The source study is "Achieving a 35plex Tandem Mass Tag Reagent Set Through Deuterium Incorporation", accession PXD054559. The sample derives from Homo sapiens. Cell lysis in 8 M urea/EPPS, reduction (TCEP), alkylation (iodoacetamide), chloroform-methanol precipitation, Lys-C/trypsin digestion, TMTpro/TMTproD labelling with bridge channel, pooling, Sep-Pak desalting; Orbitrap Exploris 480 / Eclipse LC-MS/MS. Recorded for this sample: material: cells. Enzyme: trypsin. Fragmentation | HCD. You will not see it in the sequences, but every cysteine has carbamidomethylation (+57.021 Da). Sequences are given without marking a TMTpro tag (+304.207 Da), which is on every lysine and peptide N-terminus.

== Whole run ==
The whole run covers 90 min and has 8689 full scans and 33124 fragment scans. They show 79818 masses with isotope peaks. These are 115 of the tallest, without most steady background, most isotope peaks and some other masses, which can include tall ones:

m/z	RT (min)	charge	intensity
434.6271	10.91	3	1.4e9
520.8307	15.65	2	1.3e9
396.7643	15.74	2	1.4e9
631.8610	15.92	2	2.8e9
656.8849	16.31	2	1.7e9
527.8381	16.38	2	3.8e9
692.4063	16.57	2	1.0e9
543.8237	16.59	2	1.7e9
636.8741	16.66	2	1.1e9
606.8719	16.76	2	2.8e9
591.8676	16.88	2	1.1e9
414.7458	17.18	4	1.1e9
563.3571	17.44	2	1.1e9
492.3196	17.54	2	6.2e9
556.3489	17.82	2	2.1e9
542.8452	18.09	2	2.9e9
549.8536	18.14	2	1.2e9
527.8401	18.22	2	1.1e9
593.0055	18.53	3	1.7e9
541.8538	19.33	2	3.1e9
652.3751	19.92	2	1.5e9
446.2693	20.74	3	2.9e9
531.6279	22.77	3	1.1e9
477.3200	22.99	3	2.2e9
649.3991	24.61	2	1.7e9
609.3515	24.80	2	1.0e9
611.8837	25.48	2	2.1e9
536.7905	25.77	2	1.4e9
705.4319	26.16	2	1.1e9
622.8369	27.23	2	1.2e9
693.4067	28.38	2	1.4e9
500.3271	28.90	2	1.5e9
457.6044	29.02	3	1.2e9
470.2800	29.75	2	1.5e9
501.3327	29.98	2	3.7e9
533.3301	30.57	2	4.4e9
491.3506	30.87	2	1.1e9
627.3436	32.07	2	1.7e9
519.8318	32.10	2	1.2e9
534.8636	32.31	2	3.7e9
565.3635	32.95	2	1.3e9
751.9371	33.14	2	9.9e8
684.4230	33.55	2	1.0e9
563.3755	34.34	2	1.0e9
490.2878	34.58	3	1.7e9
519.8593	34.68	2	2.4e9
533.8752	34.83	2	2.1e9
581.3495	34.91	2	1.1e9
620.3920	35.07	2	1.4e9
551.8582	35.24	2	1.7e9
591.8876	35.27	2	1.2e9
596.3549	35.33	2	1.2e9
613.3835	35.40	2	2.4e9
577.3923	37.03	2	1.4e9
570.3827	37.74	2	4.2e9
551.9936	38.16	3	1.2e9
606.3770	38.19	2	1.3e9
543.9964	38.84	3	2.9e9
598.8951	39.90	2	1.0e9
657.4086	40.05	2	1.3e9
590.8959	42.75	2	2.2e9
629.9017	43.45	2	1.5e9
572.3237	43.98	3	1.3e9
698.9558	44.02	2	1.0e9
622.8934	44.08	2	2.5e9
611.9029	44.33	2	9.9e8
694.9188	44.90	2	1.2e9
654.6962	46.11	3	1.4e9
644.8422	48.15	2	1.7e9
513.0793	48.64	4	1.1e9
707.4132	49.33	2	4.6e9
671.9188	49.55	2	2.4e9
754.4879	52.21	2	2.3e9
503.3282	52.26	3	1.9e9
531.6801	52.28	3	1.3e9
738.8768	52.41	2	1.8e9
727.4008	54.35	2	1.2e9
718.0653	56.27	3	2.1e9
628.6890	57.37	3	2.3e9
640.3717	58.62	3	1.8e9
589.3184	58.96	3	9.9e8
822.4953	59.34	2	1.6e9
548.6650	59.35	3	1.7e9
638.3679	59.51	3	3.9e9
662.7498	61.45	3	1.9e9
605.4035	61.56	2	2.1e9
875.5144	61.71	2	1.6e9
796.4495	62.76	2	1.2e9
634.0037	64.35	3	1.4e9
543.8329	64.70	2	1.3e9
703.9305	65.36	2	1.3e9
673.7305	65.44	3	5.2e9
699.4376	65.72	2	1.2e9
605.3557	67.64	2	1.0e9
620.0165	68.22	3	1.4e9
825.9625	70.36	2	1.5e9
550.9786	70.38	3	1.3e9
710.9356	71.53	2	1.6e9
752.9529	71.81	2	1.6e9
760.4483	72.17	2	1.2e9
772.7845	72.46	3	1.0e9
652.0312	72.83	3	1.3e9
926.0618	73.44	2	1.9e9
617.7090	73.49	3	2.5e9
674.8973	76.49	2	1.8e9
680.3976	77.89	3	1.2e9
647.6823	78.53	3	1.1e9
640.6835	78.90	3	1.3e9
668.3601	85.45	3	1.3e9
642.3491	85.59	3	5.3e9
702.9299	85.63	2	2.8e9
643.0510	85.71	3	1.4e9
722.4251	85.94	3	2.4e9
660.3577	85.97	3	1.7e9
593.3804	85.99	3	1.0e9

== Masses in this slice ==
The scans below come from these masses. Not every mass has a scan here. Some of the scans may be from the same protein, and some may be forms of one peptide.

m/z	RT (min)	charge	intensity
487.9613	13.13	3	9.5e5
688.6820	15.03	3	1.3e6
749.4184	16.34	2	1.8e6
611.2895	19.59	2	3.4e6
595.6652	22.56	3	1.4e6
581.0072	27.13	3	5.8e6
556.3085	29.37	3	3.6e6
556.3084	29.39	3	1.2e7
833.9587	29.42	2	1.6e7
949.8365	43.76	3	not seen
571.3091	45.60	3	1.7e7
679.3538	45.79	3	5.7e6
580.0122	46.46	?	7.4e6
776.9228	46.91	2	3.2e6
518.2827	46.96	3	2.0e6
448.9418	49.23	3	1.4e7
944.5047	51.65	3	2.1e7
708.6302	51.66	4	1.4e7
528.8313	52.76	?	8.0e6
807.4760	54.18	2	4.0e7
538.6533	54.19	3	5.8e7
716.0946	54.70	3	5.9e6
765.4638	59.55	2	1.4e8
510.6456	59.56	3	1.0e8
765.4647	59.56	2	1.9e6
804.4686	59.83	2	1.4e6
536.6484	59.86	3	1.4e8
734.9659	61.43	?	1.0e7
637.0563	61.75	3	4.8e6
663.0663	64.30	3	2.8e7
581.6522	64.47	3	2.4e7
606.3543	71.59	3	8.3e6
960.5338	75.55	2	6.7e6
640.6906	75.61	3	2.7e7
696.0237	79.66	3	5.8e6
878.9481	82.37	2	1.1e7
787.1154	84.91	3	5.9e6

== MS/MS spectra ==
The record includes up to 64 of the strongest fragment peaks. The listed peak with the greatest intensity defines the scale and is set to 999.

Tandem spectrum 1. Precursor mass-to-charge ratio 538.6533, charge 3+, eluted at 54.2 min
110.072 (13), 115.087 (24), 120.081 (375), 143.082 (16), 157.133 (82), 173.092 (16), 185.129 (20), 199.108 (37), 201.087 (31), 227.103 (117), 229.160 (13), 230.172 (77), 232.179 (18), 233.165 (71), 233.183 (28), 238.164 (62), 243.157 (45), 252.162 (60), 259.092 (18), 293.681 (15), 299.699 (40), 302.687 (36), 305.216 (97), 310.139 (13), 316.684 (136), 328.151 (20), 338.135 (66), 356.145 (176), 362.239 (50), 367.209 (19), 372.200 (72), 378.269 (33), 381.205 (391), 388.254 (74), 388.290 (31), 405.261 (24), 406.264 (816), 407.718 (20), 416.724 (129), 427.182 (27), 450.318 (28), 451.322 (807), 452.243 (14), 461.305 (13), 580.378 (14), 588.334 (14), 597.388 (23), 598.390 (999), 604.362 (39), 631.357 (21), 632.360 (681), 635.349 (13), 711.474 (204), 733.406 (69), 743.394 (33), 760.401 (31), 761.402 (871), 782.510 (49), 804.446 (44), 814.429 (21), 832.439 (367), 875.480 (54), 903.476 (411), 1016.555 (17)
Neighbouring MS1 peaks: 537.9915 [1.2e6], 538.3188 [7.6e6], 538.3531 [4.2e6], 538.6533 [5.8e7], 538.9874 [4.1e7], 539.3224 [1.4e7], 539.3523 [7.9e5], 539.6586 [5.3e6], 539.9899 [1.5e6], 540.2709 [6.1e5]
Putative peptide: TPEEAALFK 99%
From: E3 SUMO-protein ligase RanBP2 (RANBP2, P49792)
Fragment annotation: 115.087 = int(AA-CO); 120.081 = immonium F; 143.082 = int(AA); 157.133 = int(AL-CO); 173.092 = int(EA-CO); 185.129 = int(AL); 199.108 = int(PE-CO); 201.087 = int(EA); 227.103 = int(PE); 259.092 = int(EE); 299.699 = y2++; 305.216 = whole tag; 338.135 = int(PEE-H2O); 356.145 = int(PEE); 378.269 = a1; 406.264 = b1; 427.182 = int(PEEA); 451.322 = y1; 580.378 = y2-H2O; 598.390 = y2; 604.362 = a3; 632.360 = b3; 711.474 = y3; 733.406 = a4; 743.394 = b4-H2O; 761.402 = b4; 782.510 = y4; 804.446 = a5; 814.429 = b5-H2O; 832.439 = b5; 875.480 = a6; 903.476 = b6; 1016.555 = b7

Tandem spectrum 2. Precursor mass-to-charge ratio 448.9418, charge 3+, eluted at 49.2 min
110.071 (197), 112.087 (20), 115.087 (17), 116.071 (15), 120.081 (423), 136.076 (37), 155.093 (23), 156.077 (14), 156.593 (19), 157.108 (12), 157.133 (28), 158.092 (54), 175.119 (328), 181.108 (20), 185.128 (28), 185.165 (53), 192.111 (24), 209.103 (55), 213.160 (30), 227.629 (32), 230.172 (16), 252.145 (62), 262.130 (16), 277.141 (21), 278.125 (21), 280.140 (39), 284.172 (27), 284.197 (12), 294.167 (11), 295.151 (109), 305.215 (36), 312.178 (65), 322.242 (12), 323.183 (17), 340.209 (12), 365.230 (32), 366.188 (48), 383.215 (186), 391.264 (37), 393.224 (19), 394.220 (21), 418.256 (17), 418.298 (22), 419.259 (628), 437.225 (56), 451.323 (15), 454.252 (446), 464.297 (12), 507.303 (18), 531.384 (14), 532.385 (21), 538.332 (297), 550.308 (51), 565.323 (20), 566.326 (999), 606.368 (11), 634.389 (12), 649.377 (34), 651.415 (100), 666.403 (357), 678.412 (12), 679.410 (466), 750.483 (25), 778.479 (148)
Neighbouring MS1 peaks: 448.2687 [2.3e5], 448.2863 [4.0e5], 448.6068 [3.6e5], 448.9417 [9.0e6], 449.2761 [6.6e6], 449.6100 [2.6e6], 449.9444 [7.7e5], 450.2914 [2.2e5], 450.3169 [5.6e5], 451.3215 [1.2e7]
Putative peptide: NFLVLAAHR 99%
From: Ubiquitin-like modifier-activating enzyme ATG7 (ATG7, O95352)
Fragment annotation: 110.071 = immonium H; 112.087 = immonium R-NH3; 120.081 = immonium F; 156.593 = y2++; 157.108 = y1-H2O; 157.133 = int(LA-CO); 158.092 = y1-NH3; 175.119 = y1; 181.108 = int(AH-CO); 185.128 = int(LA); 185.165 = int(LV-CO); 192.111 = y3++; 209.103 = int(AH); 213.160 = int(LV); 227.629 = y4++; 280.140 = int(AAH); 284.172 = y5++; 284.197 = int(VLA); 294.167 = y2-H2O; 295.151 = y2-NH3; 305.215 = whole tag; 312.178 = y2; 366.188 = y3-NH3; 383.215 = y3; 391.264 = a1; 393.224 = int(LAAH); 419.259 = b1; 437.225 = y4-NH3; 454.252 = y4; 538.332 = a2; 550.308 = y5-NH3; 566.326 = b2; 649.377 = y6-NH3; 651.415 = a3; 666.403 = y6; 679.410 = b3; 750.483 = a4; 778.479 = b4

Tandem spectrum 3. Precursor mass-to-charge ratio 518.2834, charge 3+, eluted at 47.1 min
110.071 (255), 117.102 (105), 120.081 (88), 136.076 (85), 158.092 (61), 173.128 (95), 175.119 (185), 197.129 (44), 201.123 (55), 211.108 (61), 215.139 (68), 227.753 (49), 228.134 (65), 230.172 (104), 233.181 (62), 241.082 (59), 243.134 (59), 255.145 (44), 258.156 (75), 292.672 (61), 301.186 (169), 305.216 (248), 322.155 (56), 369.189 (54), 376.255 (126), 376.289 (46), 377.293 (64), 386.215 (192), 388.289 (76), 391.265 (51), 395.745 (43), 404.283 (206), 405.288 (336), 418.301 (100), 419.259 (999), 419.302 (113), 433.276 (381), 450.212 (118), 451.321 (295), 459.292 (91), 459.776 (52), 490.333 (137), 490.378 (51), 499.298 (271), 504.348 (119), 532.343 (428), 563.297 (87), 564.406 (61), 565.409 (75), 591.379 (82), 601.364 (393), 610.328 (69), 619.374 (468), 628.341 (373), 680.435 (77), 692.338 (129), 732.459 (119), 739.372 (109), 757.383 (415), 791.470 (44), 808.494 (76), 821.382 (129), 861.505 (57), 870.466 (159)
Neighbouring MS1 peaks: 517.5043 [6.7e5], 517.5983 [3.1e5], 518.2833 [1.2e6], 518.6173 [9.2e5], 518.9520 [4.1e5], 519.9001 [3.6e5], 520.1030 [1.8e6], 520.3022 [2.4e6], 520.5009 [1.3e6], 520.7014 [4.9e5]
Putative peptide: NLSLEELQM[Oxidation]R 99%
From: Serine/threonine-protein kinase 3 (STK3, Q13188)
Fragment annotation: 158.092 = y1-NH3; 175.119 = y1; 258.156 = y2-CH4SO; 305.216 = whole tag; 322.155 = y2; 386.215 = y3-CH4SO; 391.265 = a1; 419.259 = b1; 450.212 = y3; 499.298 = y4-CH4SO; 504.348 = a2; 532.343 = b2; 563.297 = y4; 591.379 = a3; 601.364 = b3-H2O; 619.374 = b3; 628.341 = y5-CH4SO; 692.338 = y5; 732.459 = b4; 757.383 = y6-CH4SO; 821.382 = y6; 861.505 = b5; 870.466 = y7-CH4SO

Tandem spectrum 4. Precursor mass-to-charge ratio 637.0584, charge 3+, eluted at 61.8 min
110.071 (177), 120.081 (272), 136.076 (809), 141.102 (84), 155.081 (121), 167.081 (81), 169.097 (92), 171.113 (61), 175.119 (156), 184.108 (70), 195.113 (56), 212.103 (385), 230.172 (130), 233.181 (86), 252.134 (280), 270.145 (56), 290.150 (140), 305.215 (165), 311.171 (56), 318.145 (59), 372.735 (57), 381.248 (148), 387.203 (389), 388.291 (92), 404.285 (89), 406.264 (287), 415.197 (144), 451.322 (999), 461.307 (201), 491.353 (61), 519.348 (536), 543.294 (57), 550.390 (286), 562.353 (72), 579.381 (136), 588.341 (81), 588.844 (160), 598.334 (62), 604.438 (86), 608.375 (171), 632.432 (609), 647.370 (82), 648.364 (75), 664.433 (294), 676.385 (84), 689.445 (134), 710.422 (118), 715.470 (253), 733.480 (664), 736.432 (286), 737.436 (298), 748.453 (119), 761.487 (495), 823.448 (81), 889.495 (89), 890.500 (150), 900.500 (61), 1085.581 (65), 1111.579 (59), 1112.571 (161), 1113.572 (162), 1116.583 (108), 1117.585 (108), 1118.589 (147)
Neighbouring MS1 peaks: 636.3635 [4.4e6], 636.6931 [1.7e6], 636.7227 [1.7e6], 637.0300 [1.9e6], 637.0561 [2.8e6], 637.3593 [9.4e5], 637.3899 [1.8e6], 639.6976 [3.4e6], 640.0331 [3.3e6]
Putative peptide: TLITPPGYPNVK with an M+1 precursor 99%
From: Lethal(3)malignant brain tumor-like protein 3 (L3MBTL3, Q96JM7)
Fragment annotation: 136.076 = immonium Y; 155.081 = int(PG); 184.108 = int(PN-CO); 195.113 = int(PP); 212.103 = int(PN); 252.134 = int(PPG); 305.215 = whole tag; 311.171 = int(PNV); 318.145 = int(PGY); 372.735 = y4-NH3++; 381.248 = y4++; 406.264 = b1; 415.197 = int(PPGY); 451.322 = y1; 491.353 = a2; 519.348 = b2; 550.390 = y2; 588.341 = y8++; 588.844 = y8++ M+1; 604.438 = a3; 632.432 = b3; 664.433 = y3; 715.470 = b4-H2O; 733.480 = b4; 761.487 = y4

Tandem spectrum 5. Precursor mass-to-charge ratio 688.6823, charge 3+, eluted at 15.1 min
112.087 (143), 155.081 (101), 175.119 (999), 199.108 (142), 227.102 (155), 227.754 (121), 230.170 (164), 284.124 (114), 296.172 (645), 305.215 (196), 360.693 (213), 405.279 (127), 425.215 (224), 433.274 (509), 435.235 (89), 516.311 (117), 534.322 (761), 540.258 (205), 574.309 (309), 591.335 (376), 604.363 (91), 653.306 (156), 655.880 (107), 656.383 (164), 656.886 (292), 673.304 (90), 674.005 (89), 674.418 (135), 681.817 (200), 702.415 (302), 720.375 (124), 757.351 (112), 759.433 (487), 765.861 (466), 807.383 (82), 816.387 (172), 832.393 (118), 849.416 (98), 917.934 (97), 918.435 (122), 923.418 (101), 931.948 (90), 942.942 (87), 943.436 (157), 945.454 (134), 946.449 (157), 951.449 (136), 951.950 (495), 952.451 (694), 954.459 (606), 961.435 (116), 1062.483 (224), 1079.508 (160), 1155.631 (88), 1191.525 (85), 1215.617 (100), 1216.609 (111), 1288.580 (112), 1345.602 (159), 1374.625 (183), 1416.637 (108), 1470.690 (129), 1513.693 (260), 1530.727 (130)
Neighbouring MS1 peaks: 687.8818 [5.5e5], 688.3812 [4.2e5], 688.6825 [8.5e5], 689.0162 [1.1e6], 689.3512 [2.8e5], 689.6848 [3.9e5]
Putative peptide: QTPAGPETEEEPYRR 99%
From: Metaxin-1 (MTX1, Q13505)
Fragment annotation: 112.087 = immonium R-NH3; 155.081 = int(GP); 175.119 = y1; 199.108 = int(TP); 227.102 = int(PE); 284.124 = int(GPE); 296.172 = y4++; 305.215 = whole tag; 360.693 = y5++; 405.279 = a1; 425.215 = y6++; 433.274 = b1; 516.311 = b2-H2O; 534.322 = b2; 540.258 = y8++; 574.309 = y4-NH3; 591.335 = y4; 653.306 = y10++; 673.304 = y11-NH3++; 674.418 = a4; 681.817 = y11++; 702.415 = b4; 720.375 = y5; 757.351 = y13-NH3++; 759.433 = b5; 765.861 = y13++; 807.383 = y14-H2O++; 816.387 = y14++; 832.393 = y6-NH3; 849.416 = y6; 945.454 = b14++; 961.435 = y7-NH3; 1062.483 = y8-NH3; 1079.508 = y8; 1191.525 = y9-NH3; 1215.617 = b9; 1288.580 = y10-NH3; 1345.602 = y11-NH3; 1416.637 = y12-NH3; 1513.693 = y13-NH3; 1530.727 = y13

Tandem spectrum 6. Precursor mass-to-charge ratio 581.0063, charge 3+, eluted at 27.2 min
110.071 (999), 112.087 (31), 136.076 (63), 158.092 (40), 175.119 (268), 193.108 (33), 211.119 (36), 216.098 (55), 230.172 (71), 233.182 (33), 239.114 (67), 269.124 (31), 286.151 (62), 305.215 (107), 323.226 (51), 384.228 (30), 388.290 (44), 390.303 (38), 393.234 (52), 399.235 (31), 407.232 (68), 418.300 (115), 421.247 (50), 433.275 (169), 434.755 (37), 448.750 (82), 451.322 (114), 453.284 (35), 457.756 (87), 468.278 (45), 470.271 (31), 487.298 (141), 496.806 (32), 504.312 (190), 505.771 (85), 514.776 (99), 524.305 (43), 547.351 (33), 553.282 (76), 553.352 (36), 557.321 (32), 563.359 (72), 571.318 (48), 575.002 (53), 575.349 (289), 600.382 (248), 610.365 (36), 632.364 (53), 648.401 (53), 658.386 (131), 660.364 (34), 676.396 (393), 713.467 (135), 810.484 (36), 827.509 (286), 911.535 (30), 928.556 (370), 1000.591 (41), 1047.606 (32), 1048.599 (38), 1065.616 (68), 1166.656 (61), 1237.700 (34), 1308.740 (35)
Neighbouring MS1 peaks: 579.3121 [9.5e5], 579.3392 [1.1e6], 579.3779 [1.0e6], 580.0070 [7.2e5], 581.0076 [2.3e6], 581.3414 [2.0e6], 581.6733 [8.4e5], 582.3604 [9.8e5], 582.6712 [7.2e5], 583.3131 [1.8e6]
Putative peptide: QAATHTNIIALQR 99%
From: Very large A-kinase anchor protein (CRYBG3, Q68DQ2)
Fragment annotation: 110.071 = immonium H; 112.087 = immonium R-NH3; 158.092 = y1-NH3; 175.119 = y1; 211.119 = int(TH-CO); 216.098 = int(TN); 239.114 = int(TH); 286.151 = y2-NH3; 305.215 = whole tag; 399.235 = y3-NH3; 407.232 = b5++; 433.275 = b1; 448.750 = b6-H2O++; 457.756 = b6++; 470.271 = y4-NH3; 487.298 = y4; 504.312 = b2; 505.771 = b7-H2O++; 514.776 = b7++; 524.305 = y9-H2O++; 547.351 = a3; 571.318 = b8++; 575.002 = parent-H2O+++; 575.349 = b3; 600.382 = y5; 648.401 = a4; 658.386 = b4-H2O; 676.396 = b4; 713.467 = y6; 810.484 = y7-NH3; 827.509 = y7; 911.535 = y8-NH3; 928.556 = y8; 1047.606 = y9-H2O; 1048.599 = y9-NH3; 1065.616 = y9; 1166.656 = y10; 1237.700 = y11; 1308.740 = y12

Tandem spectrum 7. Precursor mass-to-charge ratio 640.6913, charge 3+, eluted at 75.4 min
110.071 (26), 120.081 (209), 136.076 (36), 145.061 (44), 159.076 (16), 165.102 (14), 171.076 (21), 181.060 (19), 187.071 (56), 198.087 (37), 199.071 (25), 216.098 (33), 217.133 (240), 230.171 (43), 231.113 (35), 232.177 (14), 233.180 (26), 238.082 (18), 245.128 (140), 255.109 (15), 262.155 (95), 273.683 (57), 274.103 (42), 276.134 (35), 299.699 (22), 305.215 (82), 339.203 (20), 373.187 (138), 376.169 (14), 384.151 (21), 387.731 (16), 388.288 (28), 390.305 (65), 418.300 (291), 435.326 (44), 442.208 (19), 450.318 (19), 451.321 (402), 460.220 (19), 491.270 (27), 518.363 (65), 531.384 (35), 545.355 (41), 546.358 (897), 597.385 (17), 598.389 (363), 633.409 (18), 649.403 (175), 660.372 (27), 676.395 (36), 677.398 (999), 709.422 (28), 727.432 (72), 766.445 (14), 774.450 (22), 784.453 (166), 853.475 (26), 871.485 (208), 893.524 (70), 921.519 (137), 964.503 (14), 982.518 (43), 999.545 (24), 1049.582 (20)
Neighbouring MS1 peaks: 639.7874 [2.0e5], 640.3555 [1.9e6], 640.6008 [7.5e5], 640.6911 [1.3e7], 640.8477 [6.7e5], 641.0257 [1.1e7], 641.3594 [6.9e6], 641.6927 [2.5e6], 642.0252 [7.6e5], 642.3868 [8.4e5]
Putative peptide: LQMPFQSGEFK 99%
From: DNA-directed RNA polymerase, mitochondrial (POLRMT, O00411)
Fragment annotation: 120.081 = immonium F; 145.061 = int(SG); 159.076 = int(GE-CO); 187.071 = int(GE); 198.087 = int(QS-H2O); 216.098 = int(QS); 217.133 = int(PF-CO); 245.128 = int(PF); 274.103 = int(SGE); 276.134 = int(FQ); 299.699 = y2++; 305.215 = whole tag; 373.187 = int(PFQ); 376.169 = int(MPF); 390.305 = a1; 418.300 = b1; 451.321 = y1; 460.220 = int(PFQS); 491.270 = y6-H2O++; 518.363 = a2; 546.358 = b2; 598.389 = y2; 649.403 = a3; 660.372 = b3-NH3; 677.398 = b3; 709.422 = y3-H2O; 727.432 = y3; 766.445 = y4-H2O; 774.450 = b4; 784.453 = y4; 853.475 = y5-H2O; 871.485 = y5; 893.524 = a5; 921.519 = b5; 982.518 = y6-NH3; 999.545 = y6; 1049.582 = b6

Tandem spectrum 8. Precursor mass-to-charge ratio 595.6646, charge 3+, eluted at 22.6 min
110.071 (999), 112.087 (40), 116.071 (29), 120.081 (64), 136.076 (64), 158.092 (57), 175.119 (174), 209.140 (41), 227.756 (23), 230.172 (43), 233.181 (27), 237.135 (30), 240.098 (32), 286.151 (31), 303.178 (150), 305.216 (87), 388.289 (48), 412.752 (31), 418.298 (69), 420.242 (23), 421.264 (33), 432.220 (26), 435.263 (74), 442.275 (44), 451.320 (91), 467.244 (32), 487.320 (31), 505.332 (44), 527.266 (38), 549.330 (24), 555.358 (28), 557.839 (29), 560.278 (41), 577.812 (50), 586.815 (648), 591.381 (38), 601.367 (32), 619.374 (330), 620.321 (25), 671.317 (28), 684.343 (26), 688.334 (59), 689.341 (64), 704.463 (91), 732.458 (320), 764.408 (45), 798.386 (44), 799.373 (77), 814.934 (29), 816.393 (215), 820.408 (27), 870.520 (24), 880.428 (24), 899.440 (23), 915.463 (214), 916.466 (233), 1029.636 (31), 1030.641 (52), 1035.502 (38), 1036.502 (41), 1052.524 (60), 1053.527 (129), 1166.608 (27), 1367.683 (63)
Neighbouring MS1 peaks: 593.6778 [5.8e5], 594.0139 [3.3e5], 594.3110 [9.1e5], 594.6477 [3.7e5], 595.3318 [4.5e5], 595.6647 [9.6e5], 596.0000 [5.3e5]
Putative peptide: LSNLHVQQQEQR with an M+1 precursor 99%
From: Rho guanine nucleotide exchange factor 40 (ARHGEF40, Q8TER5)
Fragment annotation: 110.071 = immonium H; 112.087 = immonium R-NH3; 158.092 = y1-NH3; 175.119 = y1; 209.140 = int(HV-CO); 237.135 = int(HV); 286.151 = y2-NH3; 303.178 = y2; 305.216 = whole tag; 418.298 = b1; 432.220 = y3; 435.263 = b5++; 487.320 = b2-H2O; 505.332 = b2; 560.278 = y4; 591.381 = a3; 601.367 = b3-H2O; 619.374 = b3; 671.317 = y5-NH3; 688.334 = y5; 689.341 = y5 M+1; 704.463 = a4; 732.458 = b4; 798.386 = y6-H2O; 799.373 = y6-NH3; 816.393 = y6; 915.463 = y7; 916.466 = y7 M+1; 1035.502 = y8-NH3; 1036.502 = y8-NH3 M+1; 1052.524 = y8; 1053.527 = y8 M+1

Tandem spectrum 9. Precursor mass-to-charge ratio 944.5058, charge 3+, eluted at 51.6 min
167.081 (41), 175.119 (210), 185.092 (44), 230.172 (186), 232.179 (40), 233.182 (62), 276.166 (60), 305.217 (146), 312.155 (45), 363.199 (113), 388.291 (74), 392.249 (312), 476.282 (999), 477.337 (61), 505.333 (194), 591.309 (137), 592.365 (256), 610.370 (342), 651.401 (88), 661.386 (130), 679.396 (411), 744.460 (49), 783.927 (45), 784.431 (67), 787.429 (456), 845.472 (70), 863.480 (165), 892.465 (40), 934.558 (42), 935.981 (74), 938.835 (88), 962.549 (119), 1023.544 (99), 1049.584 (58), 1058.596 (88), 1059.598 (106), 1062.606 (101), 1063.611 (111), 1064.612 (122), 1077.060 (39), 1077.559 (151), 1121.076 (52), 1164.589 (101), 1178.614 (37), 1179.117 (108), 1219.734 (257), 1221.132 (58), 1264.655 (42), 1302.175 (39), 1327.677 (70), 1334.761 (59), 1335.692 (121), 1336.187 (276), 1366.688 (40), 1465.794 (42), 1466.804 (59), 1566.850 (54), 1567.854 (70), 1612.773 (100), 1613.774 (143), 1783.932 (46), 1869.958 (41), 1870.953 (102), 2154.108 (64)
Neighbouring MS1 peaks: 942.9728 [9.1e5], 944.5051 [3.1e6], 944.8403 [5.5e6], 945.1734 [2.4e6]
Putative peptide: SISSPSVSSETMDKPVDLSTR 99%
From: E3 SUMO-protein ligase RanBP2 (RANBP2, P49792)
Fragment annotation: 167.081 = int(SP-H2O); 175.119 = y1; 185.092 = int(SP); 276.166 = y2; 305.217 = whole tag; 312.155 = int(PVD); 363.199 = y3; 392.249 = b1; 476.282 = y4; 477.337 = a2; 505.333 = b2; 591.309 = y5; 592.365 = b3; 610.370 = y8++; 651.401 = a4; 661.386 = b4-H2O; 679.396 = b4; 744.460 = int(DKPV); 783.927 = y11++; 784.431 = y11++ M+1; 787.429 = y7; 845.472 = b6-H2O; 863.480 = b6; 934.558 = a7; 938.835 = parent-NH3+++; 962.549 = b7; 1049.584 = b8; 1077.060 = y17++; 1178.614 = b17++; 1219.734 = y8; 1334.761 = y9; 1465.794 = y10; 1466.804 = y10 M+1; 1566.850 = y11; 1567.854 = y11 M+1; 1612.773 = b13; 1613.774 = b13 M+1; 1869.958 = y14

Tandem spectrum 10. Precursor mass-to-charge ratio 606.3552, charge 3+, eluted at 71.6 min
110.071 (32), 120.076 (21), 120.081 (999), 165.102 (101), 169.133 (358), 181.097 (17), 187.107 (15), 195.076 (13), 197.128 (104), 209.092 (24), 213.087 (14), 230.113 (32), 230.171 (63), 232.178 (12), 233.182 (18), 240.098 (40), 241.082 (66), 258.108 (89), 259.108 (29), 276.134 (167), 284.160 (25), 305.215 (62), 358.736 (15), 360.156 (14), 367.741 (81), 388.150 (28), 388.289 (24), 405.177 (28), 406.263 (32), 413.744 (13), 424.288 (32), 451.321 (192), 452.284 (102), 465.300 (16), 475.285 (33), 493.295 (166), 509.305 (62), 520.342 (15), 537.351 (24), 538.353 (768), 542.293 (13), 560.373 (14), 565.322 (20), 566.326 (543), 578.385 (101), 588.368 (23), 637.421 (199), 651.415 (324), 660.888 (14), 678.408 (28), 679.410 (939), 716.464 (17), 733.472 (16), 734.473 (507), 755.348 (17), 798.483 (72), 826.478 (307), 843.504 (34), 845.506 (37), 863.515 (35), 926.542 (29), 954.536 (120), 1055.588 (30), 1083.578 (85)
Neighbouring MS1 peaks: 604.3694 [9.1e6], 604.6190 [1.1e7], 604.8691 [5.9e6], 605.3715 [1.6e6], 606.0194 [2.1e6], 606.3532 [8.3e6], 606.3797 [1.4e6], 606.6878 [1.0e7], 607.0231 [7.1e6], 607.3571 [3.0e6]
Putative peptide: FGGIFQEPVSK 99%
From: Very large A-kinase anchor protein (CRYBG3, Q68DQ2)
Fragment annotation: 120.081 = immonium F; 169.133 = int(PV-CO); 187.107 = int(VS); 197.128 = int(PV); 230.113 = int(QE-CO); 240.098 = int(QE-H2O); 258.108 = int(QE); 276.134 = int(FQ); 284.160 = int(PVS); 305.215 = whole tag; 358.736 = y4-H2O++; 367.741 = y4++; 405.177 = int(FQE); 424.288 = a1; 451.321 = y1; 452.284 = b1; 509.305 = b2; 520.342 = y2-H2O; 538.353 = y2; 566.326 = b3; 637.421 = y3; 651.415 = a4; 679.410 = b4; 716.464 = y4-H2O; 734.473 = y4; 798.483 = a5; 826.478 = b5; 845.506 = y5-H2O; 863.515 = y5; 926.542 = a6; 954.536 = b6; 1055.588 = a7; 1083.578 = b7

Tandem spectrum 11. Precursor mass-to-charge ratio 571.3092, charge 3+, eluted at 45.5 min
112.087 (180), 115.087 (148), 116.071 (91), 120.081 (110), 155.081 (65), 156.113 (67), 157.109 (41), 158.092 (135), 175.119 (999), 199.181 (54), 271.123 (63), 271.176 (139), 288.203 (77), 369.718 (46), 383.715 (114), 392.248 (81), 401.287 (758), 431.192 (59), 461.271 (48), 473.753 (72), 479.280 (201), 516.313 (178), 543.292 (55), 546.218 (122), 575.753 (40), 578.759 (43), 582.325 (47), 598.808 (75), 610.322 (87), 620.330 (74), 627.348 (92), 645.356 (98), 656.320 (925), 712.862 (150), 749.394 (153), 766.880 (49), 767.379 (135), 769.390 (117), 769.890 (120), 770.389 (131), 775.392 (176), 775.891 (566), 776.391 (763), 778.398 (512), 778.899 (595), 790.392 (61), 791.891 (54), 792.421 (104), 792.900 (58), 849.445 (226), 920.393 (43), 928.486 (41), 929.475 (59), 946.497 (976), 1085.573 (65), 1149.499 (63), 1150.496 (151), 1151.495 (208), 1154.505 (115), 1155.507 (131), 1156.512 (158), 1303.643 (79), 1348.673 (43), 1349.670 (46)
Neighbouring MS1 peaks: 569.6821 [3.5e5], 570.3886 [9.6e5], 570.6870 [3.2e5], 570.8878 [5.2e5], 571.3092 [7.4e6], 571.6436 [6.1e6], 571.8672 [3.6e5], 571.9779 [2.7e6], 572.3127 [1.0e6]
Putative peptide: SSMRPGFEDIIR 99%
From: Nuclear receptor coactivator 3 (NCOA3, Q9Y6Q9)
Fragment annotation: 112.087 = immonium R-NH3; 120.081 = immonium F; 155.081 = int(PG); 157.109 = y1-H2O; 158.092 = y1-NH3; 175.119 = y1; 271.176 = y2-NH3; 288.203 = y2; 383.715 = b4++; 392.248 = b1; 401.287 = y3; 431.192 = int(PGFE); 461.271 = b2-H2O; 473.753 = y8++; 479.280 = b2; 516.313 = y4; 543.292 = y9-NH3++; 546.218 = int(PGFED); 582.325 = a3; 598.808 = b8++; 610.322 = b3; 627.348 = y5-H2O; 645.356 = y5; 656.320 = b9++; 712.862 = b10++; 749.394 = b4-NH3; 775.392 = y6-NH3; 792.421 = y6; 849.445 = y7; 928.486 = y8-H2O; 929.475 = y8-NH3; 946.497 = y8; 1085.573 = y9-NH3; 1303.643 = y11-NH3

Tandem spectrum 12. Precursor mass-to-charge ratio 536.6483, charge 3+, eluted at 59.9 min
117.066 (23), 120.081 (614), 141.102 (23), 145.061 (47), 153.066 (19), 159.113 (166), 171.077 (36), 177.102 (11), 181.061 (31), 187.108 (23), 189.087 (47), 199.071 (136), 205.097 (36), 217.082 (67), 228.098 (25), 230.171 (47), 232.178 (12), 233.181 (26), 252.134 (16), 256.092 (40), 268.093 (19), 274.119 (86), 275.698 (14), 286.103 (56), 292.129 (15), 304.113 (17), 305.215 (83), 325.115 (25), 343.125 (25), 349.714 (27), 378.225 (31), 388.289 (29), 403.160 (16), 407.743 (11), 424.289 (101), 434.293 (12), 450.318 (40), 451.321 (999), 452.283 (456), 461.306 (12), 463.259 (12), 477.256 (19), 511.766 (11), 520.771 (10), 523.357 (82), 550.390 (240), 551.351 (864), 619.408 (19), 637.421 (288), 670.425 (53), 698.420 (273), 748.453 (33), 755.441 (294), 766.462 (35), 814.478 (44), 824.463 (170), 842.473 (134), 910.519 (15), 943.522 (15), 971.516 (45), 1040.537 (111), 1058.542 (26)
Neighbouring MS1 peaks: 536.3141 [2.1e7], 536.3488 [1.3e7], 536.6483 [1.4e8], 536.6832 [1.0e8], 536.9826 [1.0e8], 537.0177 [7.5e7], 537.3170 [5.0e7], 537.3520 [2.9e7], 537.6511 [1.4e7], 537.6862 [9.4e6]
Putative peptide: FVFGSESVK 99%
From: E3 SUMO-protein ligase RanBP2 (RANBP2, P49792) (or a close relative)
Fragment annotation: 117.066 = int(GS-CO); 120.081 = immonium F; 145.061 = int(GS); 159.113 = int(SV-CO); 177.102 = int(FG-CO); 187.108 = int(SV); 189.087 = int(SE-CO); 199.071 = int(SE-H2O); 205.097 = int(FG); 217.082 = int(SE); 274.119 = int(FGS-H2O); 275.698 = y2++; 286.103 = int(SES-H2O); 292.129 = int(FGS); 304.113 = int(SES); 305.215 = whole tag; 424.289 = a1; 434.293 = y1-NH3; 451.321 = y1; 452.283 = b1; 523.357 = a2; 550.390 = y2; 551.351 = b2; 619.408 = y3-H2O; 637.421 = y3; 670.425 = a3; 698.420 = b3; 748.453 = y4-H2O; 755.441 = b4; 766.462 = y4; 814.478 = a5; 824.463 = b5-H2O; 842.473 = b5; 910.519 = y6; 943.522 = a6; 971.516 = b6; 1040.537 = b7-H2O; 1058.542 = b7

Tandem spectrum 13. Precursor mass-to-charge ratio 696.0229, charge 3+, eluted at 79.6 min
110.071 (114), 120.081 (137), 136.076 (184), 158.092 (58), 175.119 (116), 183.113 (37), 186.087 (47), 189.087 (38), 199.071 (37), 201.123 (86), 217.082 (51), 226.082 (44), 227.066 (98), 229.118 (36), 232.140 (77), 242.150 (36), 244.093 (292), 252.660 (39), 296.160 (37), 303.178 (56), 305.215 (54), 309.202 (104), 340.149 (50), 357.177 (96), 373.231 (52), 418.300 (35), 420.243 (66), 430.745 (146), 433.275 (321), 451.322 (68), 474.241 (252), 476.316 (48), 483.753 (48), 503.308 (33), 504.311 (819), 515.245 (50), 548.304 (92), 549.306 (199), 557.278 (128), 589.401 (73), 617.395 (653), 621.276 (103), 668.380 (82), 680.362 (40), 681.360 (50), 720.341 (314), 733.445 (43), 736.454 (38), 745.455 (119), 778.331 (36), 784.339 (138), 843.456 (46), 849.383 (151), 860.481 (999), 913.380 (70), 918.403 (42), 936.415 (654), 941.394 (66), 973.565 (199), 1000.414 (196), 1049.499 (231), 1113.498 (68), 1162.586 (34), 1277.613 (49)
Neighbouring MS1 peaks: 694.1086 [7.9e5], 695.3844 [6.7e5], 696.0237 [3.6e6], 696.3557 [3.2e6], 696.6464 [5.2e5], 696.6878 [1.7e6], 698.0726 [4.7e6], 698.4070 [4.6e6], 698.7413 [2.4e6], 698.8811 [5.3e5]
Putative peptide: QALQDLLSEYM[Oxidation]GNAGR 99%
From: Catenin alpha-1 (CTNNA1, P35221)
Fragment annotation: 136.076 = immonium Y; 158.092 = y1-NH3; 175.119 = y1; 183.113 = int(LS-H2O); 186.087 = int(NA); 189.087 = int(SE-CO); 199.071 = int(SE-H2O); 201.123 = int(LS); 217.082 = int(SE); 229.118 = int(DL); 232.140 = y2; 242.150 = int(LQ); 244.093 = int(QD); 303.178 = y3; 305.215 = whole tag; 357.177 = int(LQD); 433.275 = b1; 474.241 = y5; 476.316 = a2; 504.311 = b2; 557.278 = y6-CH4SO; 589.401 = a3; 617.395 = b3; 621.276 = y6; 720.341 = y7-CH4SO; 745.455 = b4; 784.339 = y7; 843.456 = b5-NH3; 849.383 = y8-CH4SO; 860.481 = b5; 913.380 = y8; 936.415 = y9-CH4SO; 973.565 = b6; 1000.414 = y9; 1049.499 = y10-CH4SO; 1113.498 = y10; 1162.586 = y11-CH4SO; 1277.613 = y12-CH4SO

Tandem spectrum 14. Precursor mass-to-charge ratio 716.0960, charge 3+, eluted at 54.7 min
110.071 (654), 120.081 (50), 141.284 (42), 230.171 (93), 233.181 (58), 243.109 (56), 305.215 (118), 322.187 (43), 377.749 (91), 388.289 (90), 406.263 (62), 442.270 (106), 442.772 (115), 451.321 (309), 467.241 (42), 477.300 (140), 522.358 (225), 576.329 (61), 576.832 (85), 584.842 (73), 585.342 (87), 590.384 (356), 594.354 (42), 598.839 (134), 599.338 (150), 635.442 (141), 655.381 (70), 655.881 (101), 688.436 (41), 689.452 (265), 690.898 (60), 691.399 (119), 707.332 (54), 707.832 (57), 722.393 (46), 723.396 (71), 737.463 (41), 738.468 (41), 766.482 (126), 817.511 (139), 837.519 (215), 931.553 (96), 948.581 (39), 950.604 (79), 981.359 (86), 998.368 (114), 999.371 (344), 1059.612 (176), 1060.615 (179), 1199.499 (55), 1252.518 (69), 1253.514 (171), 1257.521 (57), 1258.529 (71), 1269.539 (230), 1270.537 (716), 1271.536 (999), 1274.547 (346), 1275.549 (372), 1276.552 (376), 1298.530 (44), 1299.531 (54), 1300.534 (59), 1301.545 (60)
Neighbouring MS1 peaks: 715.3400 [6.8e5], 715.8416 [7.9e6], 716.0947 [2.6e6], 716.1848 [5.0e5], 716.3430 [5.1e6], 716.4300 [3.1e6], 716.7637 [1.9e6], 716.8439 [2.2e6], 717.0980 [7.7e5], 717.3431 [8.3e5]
Putative peptide: TAIVQNQHLAMLAK 99%
From: Ribonuclease 3 (DROSHA, Q9NRR4)
Fragment annotation: 110.071 = immonium H; 305.215 = whole tag; 322.187 = int(HLA); 406.263 = b1; 451.321 = y1; 477.300 = b2; 522.358 = y2; 590.384 = b3; 598.839 = b8++; 599.338 = b8++ M+1; 635.442 = y3; 655.381 = b9++; 655.881 = b9++ M+1; 689.452 = b4; 690.898 = b10++; 766.482 = y4; 817.511 = b5; 837.519 = y5; 931.553 = b6; 950.604 = y6; 1059.612 = b7; 1060.615 = b7 M+1

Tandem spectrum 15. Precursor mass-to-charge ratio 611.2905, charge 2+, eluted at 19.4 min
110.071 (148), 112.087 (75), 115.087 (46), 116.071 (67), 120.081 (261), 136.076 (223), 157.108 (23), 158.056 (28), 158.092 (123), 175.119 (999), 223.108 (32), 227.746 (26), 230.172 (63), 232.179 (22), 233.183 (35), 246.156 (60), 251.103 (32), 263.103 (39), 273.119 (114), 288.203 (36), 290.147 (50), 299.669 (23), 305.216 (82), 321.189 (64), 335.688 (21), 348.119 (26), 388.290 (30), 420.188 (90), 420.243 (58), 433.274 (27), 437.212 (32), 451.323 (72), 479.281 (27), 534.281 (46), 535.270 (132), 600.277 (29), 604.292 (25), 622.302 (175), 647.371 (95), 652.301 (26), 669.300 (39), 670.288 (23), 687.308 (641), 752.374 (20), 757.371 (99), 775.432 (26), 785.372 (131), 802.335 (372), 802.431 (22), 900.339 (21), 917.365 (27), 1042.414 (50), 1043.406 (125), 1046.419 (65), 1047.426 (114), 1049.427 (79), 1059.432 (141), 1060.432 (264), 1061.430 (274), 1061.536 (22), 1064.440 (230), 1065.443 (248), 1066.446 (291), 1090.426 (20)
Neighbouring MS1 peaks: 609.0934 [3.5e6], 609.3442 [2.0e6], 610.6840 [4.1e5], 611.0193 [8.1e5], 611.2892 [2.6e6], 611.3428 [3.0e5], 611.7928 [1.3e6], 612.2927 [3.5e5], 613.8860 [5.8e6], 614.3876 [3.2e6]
Putative peptide: DDSYFDR 99%
From: Nuclear receptor coactivator 5 (NCOA5, Q9HCD5)
Fragment annotation: 112.087 = immonium R-NH3; 120.081 = immonium F; 136.076 = immonium Y; 157.108 = y1-H2O; 158.092 = y1-NH3; 175.119 = y1; 223.108 = int(SY-CO); 251.103 = int(SY); 263.103 = int(FD); 273.119 = y2-NH3; 290.147 = y2; 305.216 = whole tag; 420.188 = y3-NH3; 420.243 = b1; 437.212 = y3; 535.270 = b2; 600.277 = y4; 604.292 = b3-H2O; 622.302 = b3; 669.300 = y5-H2O; 670.288 = y5-NH3; 687.308 = y5; 757.371 = a4; 785.372 = b4; 802.335 = y6

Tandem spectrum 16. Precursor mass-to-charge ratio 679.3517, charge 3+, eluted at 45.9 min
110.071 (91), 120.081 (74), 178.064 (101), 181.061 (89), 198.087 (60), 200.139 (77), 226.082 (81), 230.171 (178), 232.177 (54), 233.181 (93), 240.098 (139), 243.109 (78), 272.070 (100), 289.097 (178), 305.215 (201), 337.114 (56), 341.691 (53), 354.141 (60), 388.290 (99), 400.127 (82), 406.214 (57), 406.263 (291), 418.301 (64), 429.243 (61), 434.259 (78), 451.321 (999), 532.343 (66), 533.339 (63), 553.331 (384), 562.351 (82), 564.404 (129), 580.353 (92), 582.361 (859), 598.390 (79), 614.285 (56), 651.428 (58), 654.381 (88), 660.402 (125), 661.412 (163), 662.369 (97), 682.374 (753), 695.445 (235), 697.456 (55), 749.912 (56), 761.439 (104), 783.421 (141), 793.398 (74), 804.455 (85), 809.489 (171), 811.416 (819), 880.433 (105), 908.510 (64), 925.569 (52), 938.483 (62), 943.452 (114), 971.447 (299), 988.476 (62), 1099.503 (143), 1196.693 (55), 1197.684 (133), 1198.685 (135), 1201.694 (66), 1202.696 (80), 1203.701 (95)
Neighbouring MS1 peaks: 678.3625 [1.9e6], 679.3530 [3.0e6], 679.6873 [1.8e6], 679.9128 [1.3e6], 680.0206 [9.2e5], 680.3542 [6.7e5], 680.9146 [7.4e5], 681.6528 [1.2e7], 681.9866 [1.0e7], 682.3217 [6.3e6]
Putative peptide: TFEECQQNLMK 99%
From: E3 SUMO-protein ligase RanBP2 (RANBP2, P49792)
Fragment annotation: 120.081 = immonium F; 243.109 = int(QN); 289.097 = int(CQ); 305.215 = whole tag; 406.263 = b1; 451.321 = y1; 553.331 = b2; 582.361 = y2; 654.381 = a3; 682.374 = b3; 695.445 = y3; 783.421 = a4; 793.398 = b4-H2O; 809.489 = y4; 811.416 = b4; 943.452 = a5; 971.447 = b5; 1099.503 = b6

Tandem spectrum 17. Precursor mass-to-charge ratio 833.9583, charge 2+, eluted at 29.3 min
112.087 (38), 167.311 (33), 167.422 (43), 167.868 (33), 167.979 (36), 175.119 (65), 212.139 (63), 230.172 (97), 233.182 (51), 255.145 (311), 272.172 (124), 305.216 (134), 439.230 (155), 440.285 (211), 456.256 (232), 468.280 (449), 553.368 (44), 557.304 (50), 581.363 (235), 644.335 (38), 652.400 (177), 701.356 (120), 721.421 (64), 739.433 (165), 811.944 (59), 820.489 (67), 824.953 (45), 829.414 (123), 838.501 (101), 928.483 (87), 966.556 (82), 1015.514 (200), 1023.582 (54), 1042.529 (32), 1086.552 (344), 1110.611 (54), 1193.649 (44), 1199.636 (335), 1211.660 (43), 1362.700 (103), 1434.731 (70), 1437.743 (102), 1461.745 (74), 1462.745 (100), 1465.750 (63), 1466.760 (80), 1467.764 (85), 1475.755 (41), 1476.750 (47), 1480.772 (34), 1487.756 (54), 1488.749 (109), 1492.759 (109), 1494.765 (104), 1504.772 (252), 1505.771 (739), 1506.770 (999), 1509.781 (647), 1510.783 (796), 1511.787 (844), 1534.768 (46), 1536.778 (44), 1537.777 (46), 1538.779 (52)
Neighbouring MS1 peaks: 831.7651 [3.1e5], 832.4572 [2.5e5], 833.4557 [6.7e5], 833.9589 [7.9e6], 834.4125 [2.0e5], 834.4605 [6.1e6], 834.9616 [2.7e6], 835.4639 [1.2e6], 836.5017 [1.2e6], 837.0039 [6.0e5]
Putative peptide: YIASVQGSTPSPR 99%
From: E3 SUMO-protein ligase RanBP2 (RANBP2, P49792)
Fragment annotation: 112.087 = immonium R-NH3; 175.119 = y1; 255.145 = y2-NH3; 272.172 = y2; 305.216 = whole tag; 439.230 = y4-NH3; 440.285 = a1; 456.256 = y4; 468.280 = b1; 553.368 = a2; 557.304 = y5; 581.363 = b2; 644.335 = y6; 652.400 = b3; 701.356 = y7; 721.421 = b4-H2O; 739.433 = b4; 820.489 = b5-H2O; 824.953 = parent-H2O++; 829.414 = y8; 838.501 = b5; 928.483 = y9; 966.556 = b6; 1015.514 = y10; 1023.582 = b7; 1086.552 = y11; 1110.611 = b8; 1193.649 = b9-H2O; 1199.636 = y12; 1211.660 = b9; 1475.755 = b12-NH3; 1476.750 = b12-NH3 M+1

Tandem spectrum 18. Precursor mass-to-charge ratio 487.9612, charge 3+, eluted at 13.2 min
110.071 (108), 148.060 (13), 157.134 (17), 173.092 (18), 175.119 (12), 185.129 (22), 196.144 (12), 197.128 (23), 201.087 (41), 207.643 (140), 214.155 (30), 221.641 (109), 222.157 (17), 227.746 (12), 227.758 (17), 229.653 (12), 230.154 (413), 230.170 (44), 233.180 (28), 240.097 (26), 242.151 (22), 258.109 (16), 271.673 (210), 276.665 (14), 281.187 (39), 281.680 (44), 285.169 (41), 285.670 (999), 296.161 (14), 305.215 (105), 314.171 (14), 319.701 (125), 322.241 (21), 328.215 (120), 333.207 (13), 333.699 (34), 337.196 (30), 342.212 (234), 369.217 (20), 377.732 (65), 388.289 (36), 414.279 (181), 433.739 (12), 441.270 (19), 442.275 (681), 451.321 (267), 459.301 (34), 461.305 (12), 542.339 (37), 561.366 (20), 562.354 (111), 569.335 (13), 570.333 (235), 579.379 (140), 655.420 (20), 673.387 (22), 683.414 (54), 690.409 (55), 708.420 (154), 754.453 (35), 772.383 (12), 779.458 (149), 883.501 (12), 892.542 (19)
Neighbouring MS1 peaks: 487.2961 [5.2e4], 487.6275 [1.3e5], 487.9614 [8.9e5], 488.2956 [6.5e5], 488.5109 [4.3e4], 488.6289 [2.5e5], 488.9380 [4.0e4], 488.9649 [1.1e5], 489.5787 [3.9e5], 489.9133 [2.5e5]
Putative peptide: HQLAEQK 99%
From: E3 ubiquitin-protein ligase NRDP1 (RNF41, Q9H4P4)
Fragment annotation: 110.071 = immonium H; 157.134 = int(LA-CO); 173.092 = int(AE-CO); 185.129 = int(LA); 201.087 = int(AE); 214.155 = int(QL-CO); 221.641 = b1++; 240.097 = int(EQ-H2O); 242.151 = int(QL); 258.109 = int(EQ); 276.665 = b2-H2O++; 281.680 = y2-NH3++; 285.670 = b2++; 296.161 = int(LAE-H2O); 305.215 = whole tag; 314.171 = int(LAE); 333.207 = b3-H2O++; 333.699 = b3-NH3++; 342.212 = b3++; 369.217 = b4-NH3++; 377.732 = b4++; 414.279 = a1; 433.739 = b5-NH3++; 442.275 = b1; 451.321 = y1; 542.339 = a2; 561.366 = y2-H2O; 562.354 = y2-NH3; 570.333 = b2; 579.379 = y2; 655.420 = a3; 683.414 = b3; 690.409 = y3-H2O; 708.420 = y3; 754.453 = b4; 779.458 = y4; 883.501 = b5; 892.542 = y5

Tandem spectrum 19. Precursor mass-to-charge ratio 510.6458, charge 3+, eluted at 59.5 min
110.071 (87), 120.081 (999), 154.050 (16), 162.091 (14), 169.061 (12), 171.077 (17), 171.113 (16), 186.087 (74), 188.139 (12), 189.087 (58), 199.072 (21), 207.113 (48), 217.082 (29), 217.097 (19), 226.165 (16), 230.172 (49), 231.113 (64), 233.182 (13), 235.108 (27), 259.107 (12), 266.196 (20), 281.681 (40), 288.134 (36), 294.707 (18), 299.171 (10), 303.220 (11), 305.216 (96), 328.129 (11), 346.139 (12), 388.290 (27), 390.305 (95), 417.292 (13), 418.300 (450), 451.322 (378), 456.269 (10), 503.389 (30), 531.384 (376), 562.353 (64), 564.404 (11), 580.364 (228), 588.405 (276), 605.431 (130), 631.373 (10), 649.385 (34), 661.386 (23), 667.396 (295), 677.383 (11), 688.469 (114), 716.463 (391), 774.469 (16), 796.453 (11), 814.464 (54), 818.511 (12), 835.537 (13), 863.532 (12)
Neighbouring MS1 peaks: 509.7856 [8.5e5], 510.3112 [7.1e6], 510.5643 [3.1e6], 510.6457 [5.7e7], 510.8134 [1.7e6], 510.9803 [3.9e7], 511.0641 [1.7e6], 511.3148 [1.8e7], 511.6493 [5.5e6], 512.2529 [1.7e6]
Putative peptide: LLGQFSEK 99%
From: Biliverdin reductase A (BLVRA, P53004)
Fragment annotation: 120.081 = immonium F; 171.113 = int(LG); 186.087 = int(GQ); 189.087 = int(SE-CO); 199.072 = int(SE-H2O); 207.113 = int(FS-CO); 217.082 = int(SE); 217.097 = int(FS-H2O); 226.165 = y1++; 235.108 = int(FS); 281.681 = y2-H2O++; 299.171 = int(LGQ); 305.216 = whole tag; 390.305 = a1; 418.300 = b1; 451.322 = y1; 503.389 = a2; 531.384 = b2; 562.353 = y2-H2O; 580.364 = y2; 588.405 = b3; 649.385 = y3-H2O; 667.396 = y3; 688.469 = a4; 716.463 = b4; 796.453 = y4-H2O; 814.464 = y4; 835.537 = a5; 863.532 = b5

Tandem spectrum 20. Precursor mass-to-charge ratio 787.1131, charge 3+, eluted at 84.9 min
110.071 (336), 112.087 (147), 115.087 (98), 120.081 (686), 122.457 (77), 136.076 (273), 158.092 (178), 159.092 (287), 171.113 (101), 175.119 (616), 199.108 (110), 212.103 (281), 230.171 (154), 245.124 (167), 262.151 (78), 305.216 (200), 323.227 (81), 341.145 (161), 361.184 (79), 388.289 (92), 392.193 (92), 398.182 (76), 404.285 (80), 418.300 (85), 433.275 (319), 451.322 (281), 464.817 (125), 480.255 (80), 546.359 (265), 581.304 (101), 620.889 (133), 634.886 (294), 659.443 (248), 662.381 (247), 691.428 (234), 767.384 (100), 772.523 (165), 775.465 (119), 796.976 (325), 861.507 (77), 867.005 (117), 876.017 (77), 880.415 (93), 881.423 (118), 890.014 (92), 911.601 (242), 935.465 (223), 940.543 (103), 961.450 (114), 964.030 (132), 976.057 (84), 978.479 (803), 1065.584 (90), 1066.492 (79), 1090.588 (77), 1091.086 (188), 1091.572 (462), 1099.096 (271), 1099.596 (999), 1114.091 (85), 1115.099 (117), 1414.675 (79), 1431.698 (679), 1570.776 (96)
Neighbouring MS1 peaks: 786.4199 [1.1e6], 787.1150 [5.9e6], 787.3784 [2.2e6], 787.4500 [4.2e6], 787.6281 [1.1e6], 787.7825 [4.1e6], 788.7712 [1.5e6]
Putative peptide: QILLRPNEIPNWTAFSR 99%
From: Very large A-kinase anchor protein (CRYBG3, Q68DQ2)
Fragment annotation: 112.087 = immonium R-NH3; 120.081 = immonium F; 158.092 = y1-NH3; 159.092 = immonium W; 175.119 = y1; 212.103 = int(PN); 245.124 = y2-NH3; 262.151 = y2; 305.216 = whole tag; 341.145 = int(PNE); 392.193 = y3-NH3; 398.182 = int(PNW); 433.275 = b1; 464.817 = b5++; 480.255 = y4; 546.359 = b2; 581.304 = y5; 634.886 = b8++; 659.443 = b3; 691.428 = b9++; 767.384 = y6; 772.523 = b4; 796.976 = b11++; 881.423 = y7; 890.014 = b12++; 911.601 = b5-NH3; 940.543 = b13++; 961.450 = y8-NH3; 964.030 = y16++; 976.057 = b14++; 978.479 = y8; 1091.572 = y9; 1414.675 = y12-NH3; 1431.698 = y12; 1570.776 = y13-NH3

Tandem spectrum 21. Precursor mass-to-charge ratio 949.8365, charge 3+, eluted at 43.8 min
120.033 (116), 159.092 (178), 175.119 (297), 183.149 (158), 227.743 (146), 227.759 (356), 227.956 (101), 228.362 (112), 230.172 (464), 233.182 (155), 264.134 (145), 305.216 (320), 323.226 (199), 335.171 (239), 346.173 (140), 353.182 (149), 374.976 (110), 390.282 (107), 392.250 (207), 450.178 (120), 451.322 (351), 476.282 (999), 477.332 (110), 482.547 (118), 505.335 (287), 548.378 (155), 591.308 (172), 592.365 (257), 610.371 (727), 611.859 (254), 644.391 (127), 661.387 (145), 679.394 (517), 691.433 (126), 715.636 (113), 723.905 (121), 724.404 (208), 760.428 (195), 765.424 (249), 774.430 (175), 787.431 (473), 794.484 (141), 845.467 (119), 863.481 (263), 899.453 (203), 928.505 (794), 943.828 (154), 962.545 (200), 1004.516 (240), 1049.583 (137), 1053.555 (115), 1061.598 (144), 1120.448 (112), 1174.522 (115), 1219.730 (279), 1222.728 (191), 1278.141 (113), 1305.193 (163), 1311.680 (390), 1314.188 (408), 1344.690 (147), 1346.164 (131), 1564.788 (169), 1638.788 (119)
Compared with scan 9, the neutral mass is about 15.99 Da heavier. The peaks in common include scan 9's b7, b8, y1, y4, y5, y7, y8 and y8++.
Putative peptide: SISSPSVSSETM[Oxidation]DKPVDLSTR 99%
From: E3 SUMO-protein ligase RanBP2 (RANBP2, P49792)
Fragment annotation: 175.119 = y1; 305.216 = whole tag; 346.173 = y3-NH3; 392.250 = b1; 476.282 = y4; 477.332 = a2; 505.335 = b2; 591.308 = y5; 592.365 = b3; 610.371 = y8++; 661.387 = b4-H2O; 679.394 = b4; 787.431 = y7; 845.467 = b6-H2O; 863.481 = b6; 928.505 = parent-CH4SO+++; 943.828 = parent-H2O+++; 962.545 = b7; 1049.583 = b8; 1219.730 = y8; 1278.141 = b19-NH3++

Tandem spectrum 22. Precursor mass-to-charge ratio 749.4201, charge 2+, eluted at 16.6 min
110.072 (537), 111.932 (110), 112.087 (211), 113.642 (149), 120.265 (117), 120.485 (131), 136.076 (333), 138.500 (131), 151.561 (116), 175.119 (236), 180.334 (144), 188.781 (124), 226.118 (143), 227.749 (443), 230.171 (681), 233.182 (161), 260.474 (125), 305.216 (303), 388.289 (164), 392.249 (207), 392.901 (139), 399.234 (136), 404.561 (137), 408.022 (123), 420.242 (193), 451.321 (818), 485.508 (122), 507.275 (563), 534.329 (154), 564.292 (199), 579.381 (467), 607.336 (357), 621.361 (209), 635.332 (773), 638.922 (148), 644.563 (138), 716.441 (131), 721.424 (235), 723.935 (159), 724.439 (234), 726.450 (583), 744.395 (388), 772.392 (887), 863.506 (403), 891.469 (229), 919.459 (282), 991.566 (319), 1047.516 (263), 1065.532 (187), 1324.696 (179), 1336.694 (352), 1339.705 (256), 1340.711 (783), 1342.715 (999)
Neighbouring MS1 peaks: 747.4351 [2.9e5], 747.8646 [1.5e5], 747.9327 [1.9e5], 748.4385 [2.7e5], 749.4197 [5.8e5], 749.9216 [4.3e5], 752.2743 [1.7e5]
Putative peptide: SDGAHFQK 99%
From: Intraflagellar transport protein 27 homolog (IFT27, Q9BW83)
Fragment annotation: 110.072 = immonium H; 305.216 = whole tag; 392.249 = b1; 451.321 = y1; 507.275 = b2; 564.292 = b3; 579.381 = y2; 607.336 = a4; 635.332 = b4; 726.450 = y3; 744.395 = a5; 772.392 = b5; 863.506 = y4; 891.469 = a6; 919.459 = b6; 991.566 = y6; 1047.516 = b7

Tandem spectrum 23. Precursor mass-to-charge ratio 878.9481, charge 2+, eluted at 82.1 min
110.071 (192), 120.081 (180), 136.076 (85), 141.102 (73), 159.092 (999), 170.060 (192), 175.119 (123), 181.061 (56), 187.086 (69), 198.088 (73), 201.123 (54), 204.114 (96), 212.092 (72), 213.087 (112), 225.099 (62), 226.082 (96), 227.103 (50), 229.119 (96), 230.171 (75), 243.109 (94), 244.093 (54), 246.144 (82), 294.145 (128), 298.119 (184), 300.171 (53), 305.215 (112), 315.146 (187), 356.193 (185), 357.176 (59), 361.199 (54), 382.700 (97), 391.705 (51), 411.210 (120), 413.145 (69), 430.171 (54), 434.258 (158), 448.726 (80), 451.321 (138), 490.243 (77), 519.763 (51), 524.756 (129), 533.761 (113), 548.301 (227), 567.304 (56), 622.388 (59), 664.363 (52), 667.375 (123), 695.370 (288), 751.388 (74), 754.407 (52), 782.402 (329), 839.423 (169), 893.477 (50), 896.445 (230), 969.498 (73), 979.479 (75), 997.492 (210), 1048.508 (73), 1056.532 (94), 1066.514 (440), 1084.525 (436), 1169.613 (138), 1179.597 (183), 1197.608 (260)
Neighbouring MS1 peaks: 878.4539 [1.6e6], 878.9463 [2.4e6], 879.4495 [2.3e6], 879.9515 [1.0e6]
Putative peptide: ENFSGGTSLWQNI 99%
From: Calcium/calmodulin-dependent protein kinase type II subunit delta (CAMK2D, Q13557)
Fragment annotation: 120.081 = immonium F; 159.092 = immonium W; 201.123 = int(SL); 229.119 = y2-NH3; 243.109 = int(QN); 246.144 = y2; 300.171 = int(LW); 305.215 = whole tag; 315.146 = int(WQ); 356.193 = y3-H2O; 357.176 = y3-NH3; 434.258 = b1; 548.301 = b2; 667.375 = a3; 695.370 = b3; 754.407 = a4; 782.402 = b4; 839.423 = b5; 896.445 = b6; 969.498 = a7; 979.479 = b7-H2O; 997.492 = b7; 1056.532 = a8; 1066.514 = b8-H2O; 1084.525 = b8; 1169.613 = a9; 1179.597 = b9-H2O; 1197.608 = b9

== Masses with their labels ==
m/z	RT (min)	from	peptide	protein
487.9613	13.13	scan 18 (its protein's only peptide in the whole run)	HQLAEQK	RNF41 (rests on one peptide)
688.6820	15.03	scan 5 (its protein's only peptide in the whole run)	QTPAGPETEEEPYRR	MTX1 (rests on one peptide)
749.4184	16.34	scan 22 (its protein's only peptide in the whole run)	SDGAHFQK	IFT27 (rests on one peptide)
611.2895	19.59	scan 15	DDSYFDR	NCOA5
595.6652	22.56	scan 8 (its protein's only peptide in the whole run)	LSNLHVQQQEQR with an M+1 precursor	ARHGEF40 (rests on one peptide)
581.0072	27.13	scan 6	QAATHTNIIALQR	CRYBG3
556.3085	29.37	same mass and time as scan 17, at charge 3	YIASVQGSTPSPR	RANBP2
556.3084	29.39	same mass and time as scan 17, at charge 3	YIASVQGSTPSPR	RANBP2
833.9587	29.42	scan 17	YIASVQGSTPSPR	RANBP2
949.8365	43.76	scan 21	SISSPSVSSETM[Oxidation]DKPVDLSTR	RANBP2
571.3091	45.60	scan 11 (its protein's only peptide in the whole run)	SSMRPGFEDIIR	NCOA3 (rests on one peptide)
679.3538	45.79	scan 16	TFEECQQNLMK	RANBP2
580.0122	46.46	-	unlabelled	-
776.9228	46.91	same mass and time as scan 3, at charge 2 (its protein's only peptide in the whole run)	NLSLEELQM[Oxidation]R	STK3 (rests on one peptide)
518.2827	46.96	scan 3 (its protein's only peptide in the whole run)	NLSLEELQM[Oxidation]R	STK3 (rests on one peptide)
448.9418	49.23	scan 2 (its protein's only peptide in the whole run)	NFLVLAAHR	ATG7 (rests on one peptide)
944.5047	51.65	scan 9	SISSPSVSSETMDKPVDLSTR	RANBP2
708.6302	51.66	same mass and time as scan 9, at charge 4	SISSPSVSSETMDKPVDLSTR	RANBP2
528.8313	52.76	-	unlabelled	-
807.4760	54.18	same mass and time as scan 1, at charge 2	TPEEAALFK	RANBP2
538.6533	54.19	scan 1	TPEEAALFK	RANBP2
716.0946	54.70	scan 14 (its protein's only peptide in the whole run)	TAIVQNQHLAMLAK	DROSHA (rests on one peptide)
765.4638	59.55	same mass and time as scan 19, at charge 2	LLGQFSEK	BLVRA
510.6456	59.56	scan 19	LLGQFSEK	BLVRA
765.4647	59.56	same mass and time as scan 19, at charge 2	LLGQFSEK	BLVRA
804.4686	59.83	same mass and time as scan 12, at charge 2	FVFGSESVK	RANBP2 (or a close relative)
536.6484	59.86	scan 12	FVFGSESVK	RANBP2 (or a close relative)
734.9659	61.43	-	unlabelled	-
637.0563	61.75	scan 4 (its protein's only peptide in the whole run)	TLITPPGYPNVK with an M+1 precursor	L3MBTL3 (rests on one peptide)
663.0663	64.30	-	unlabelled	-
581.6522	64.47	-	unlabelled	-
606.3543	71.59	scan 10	FGGIFQEPVSK	CRYBG3
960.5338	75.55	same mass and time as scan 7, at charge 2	LQMPFQSGEFK	POLRMT
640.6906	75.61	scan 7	LQMPFQSGEFK	POLRMT
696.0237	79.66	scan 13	QALQDLLSEYM[Oxidation]GNAGR	CTNNA1
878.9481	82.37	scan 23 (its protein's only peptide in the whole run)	ENFSGGTSLWQNI	CAMK2D (rests on one peptide)
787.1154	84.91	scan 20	QILLRPNEIPNWTAFSR	CRYBG3

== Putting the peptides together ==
- Scans 1, 9, 12, 16, 17 and 21: 5 peptides of E3 SUMO-protein ligase RanBP2 (RANBP2, P49792). These scans cover residues 11-23, 1287-1295, 2514-2522, 2802-2822 and 3036-3046 of its 3224 residues. 1 of the peptides could also come from a close relative.
- Scans 6, 10 and 20: 3 peptides of Very large A-kinase anchor protein (CRYBG3, Q68DQ2). These scans cover residues 486-498, 2255-2265 and 2807-2823 of its 2970 residues.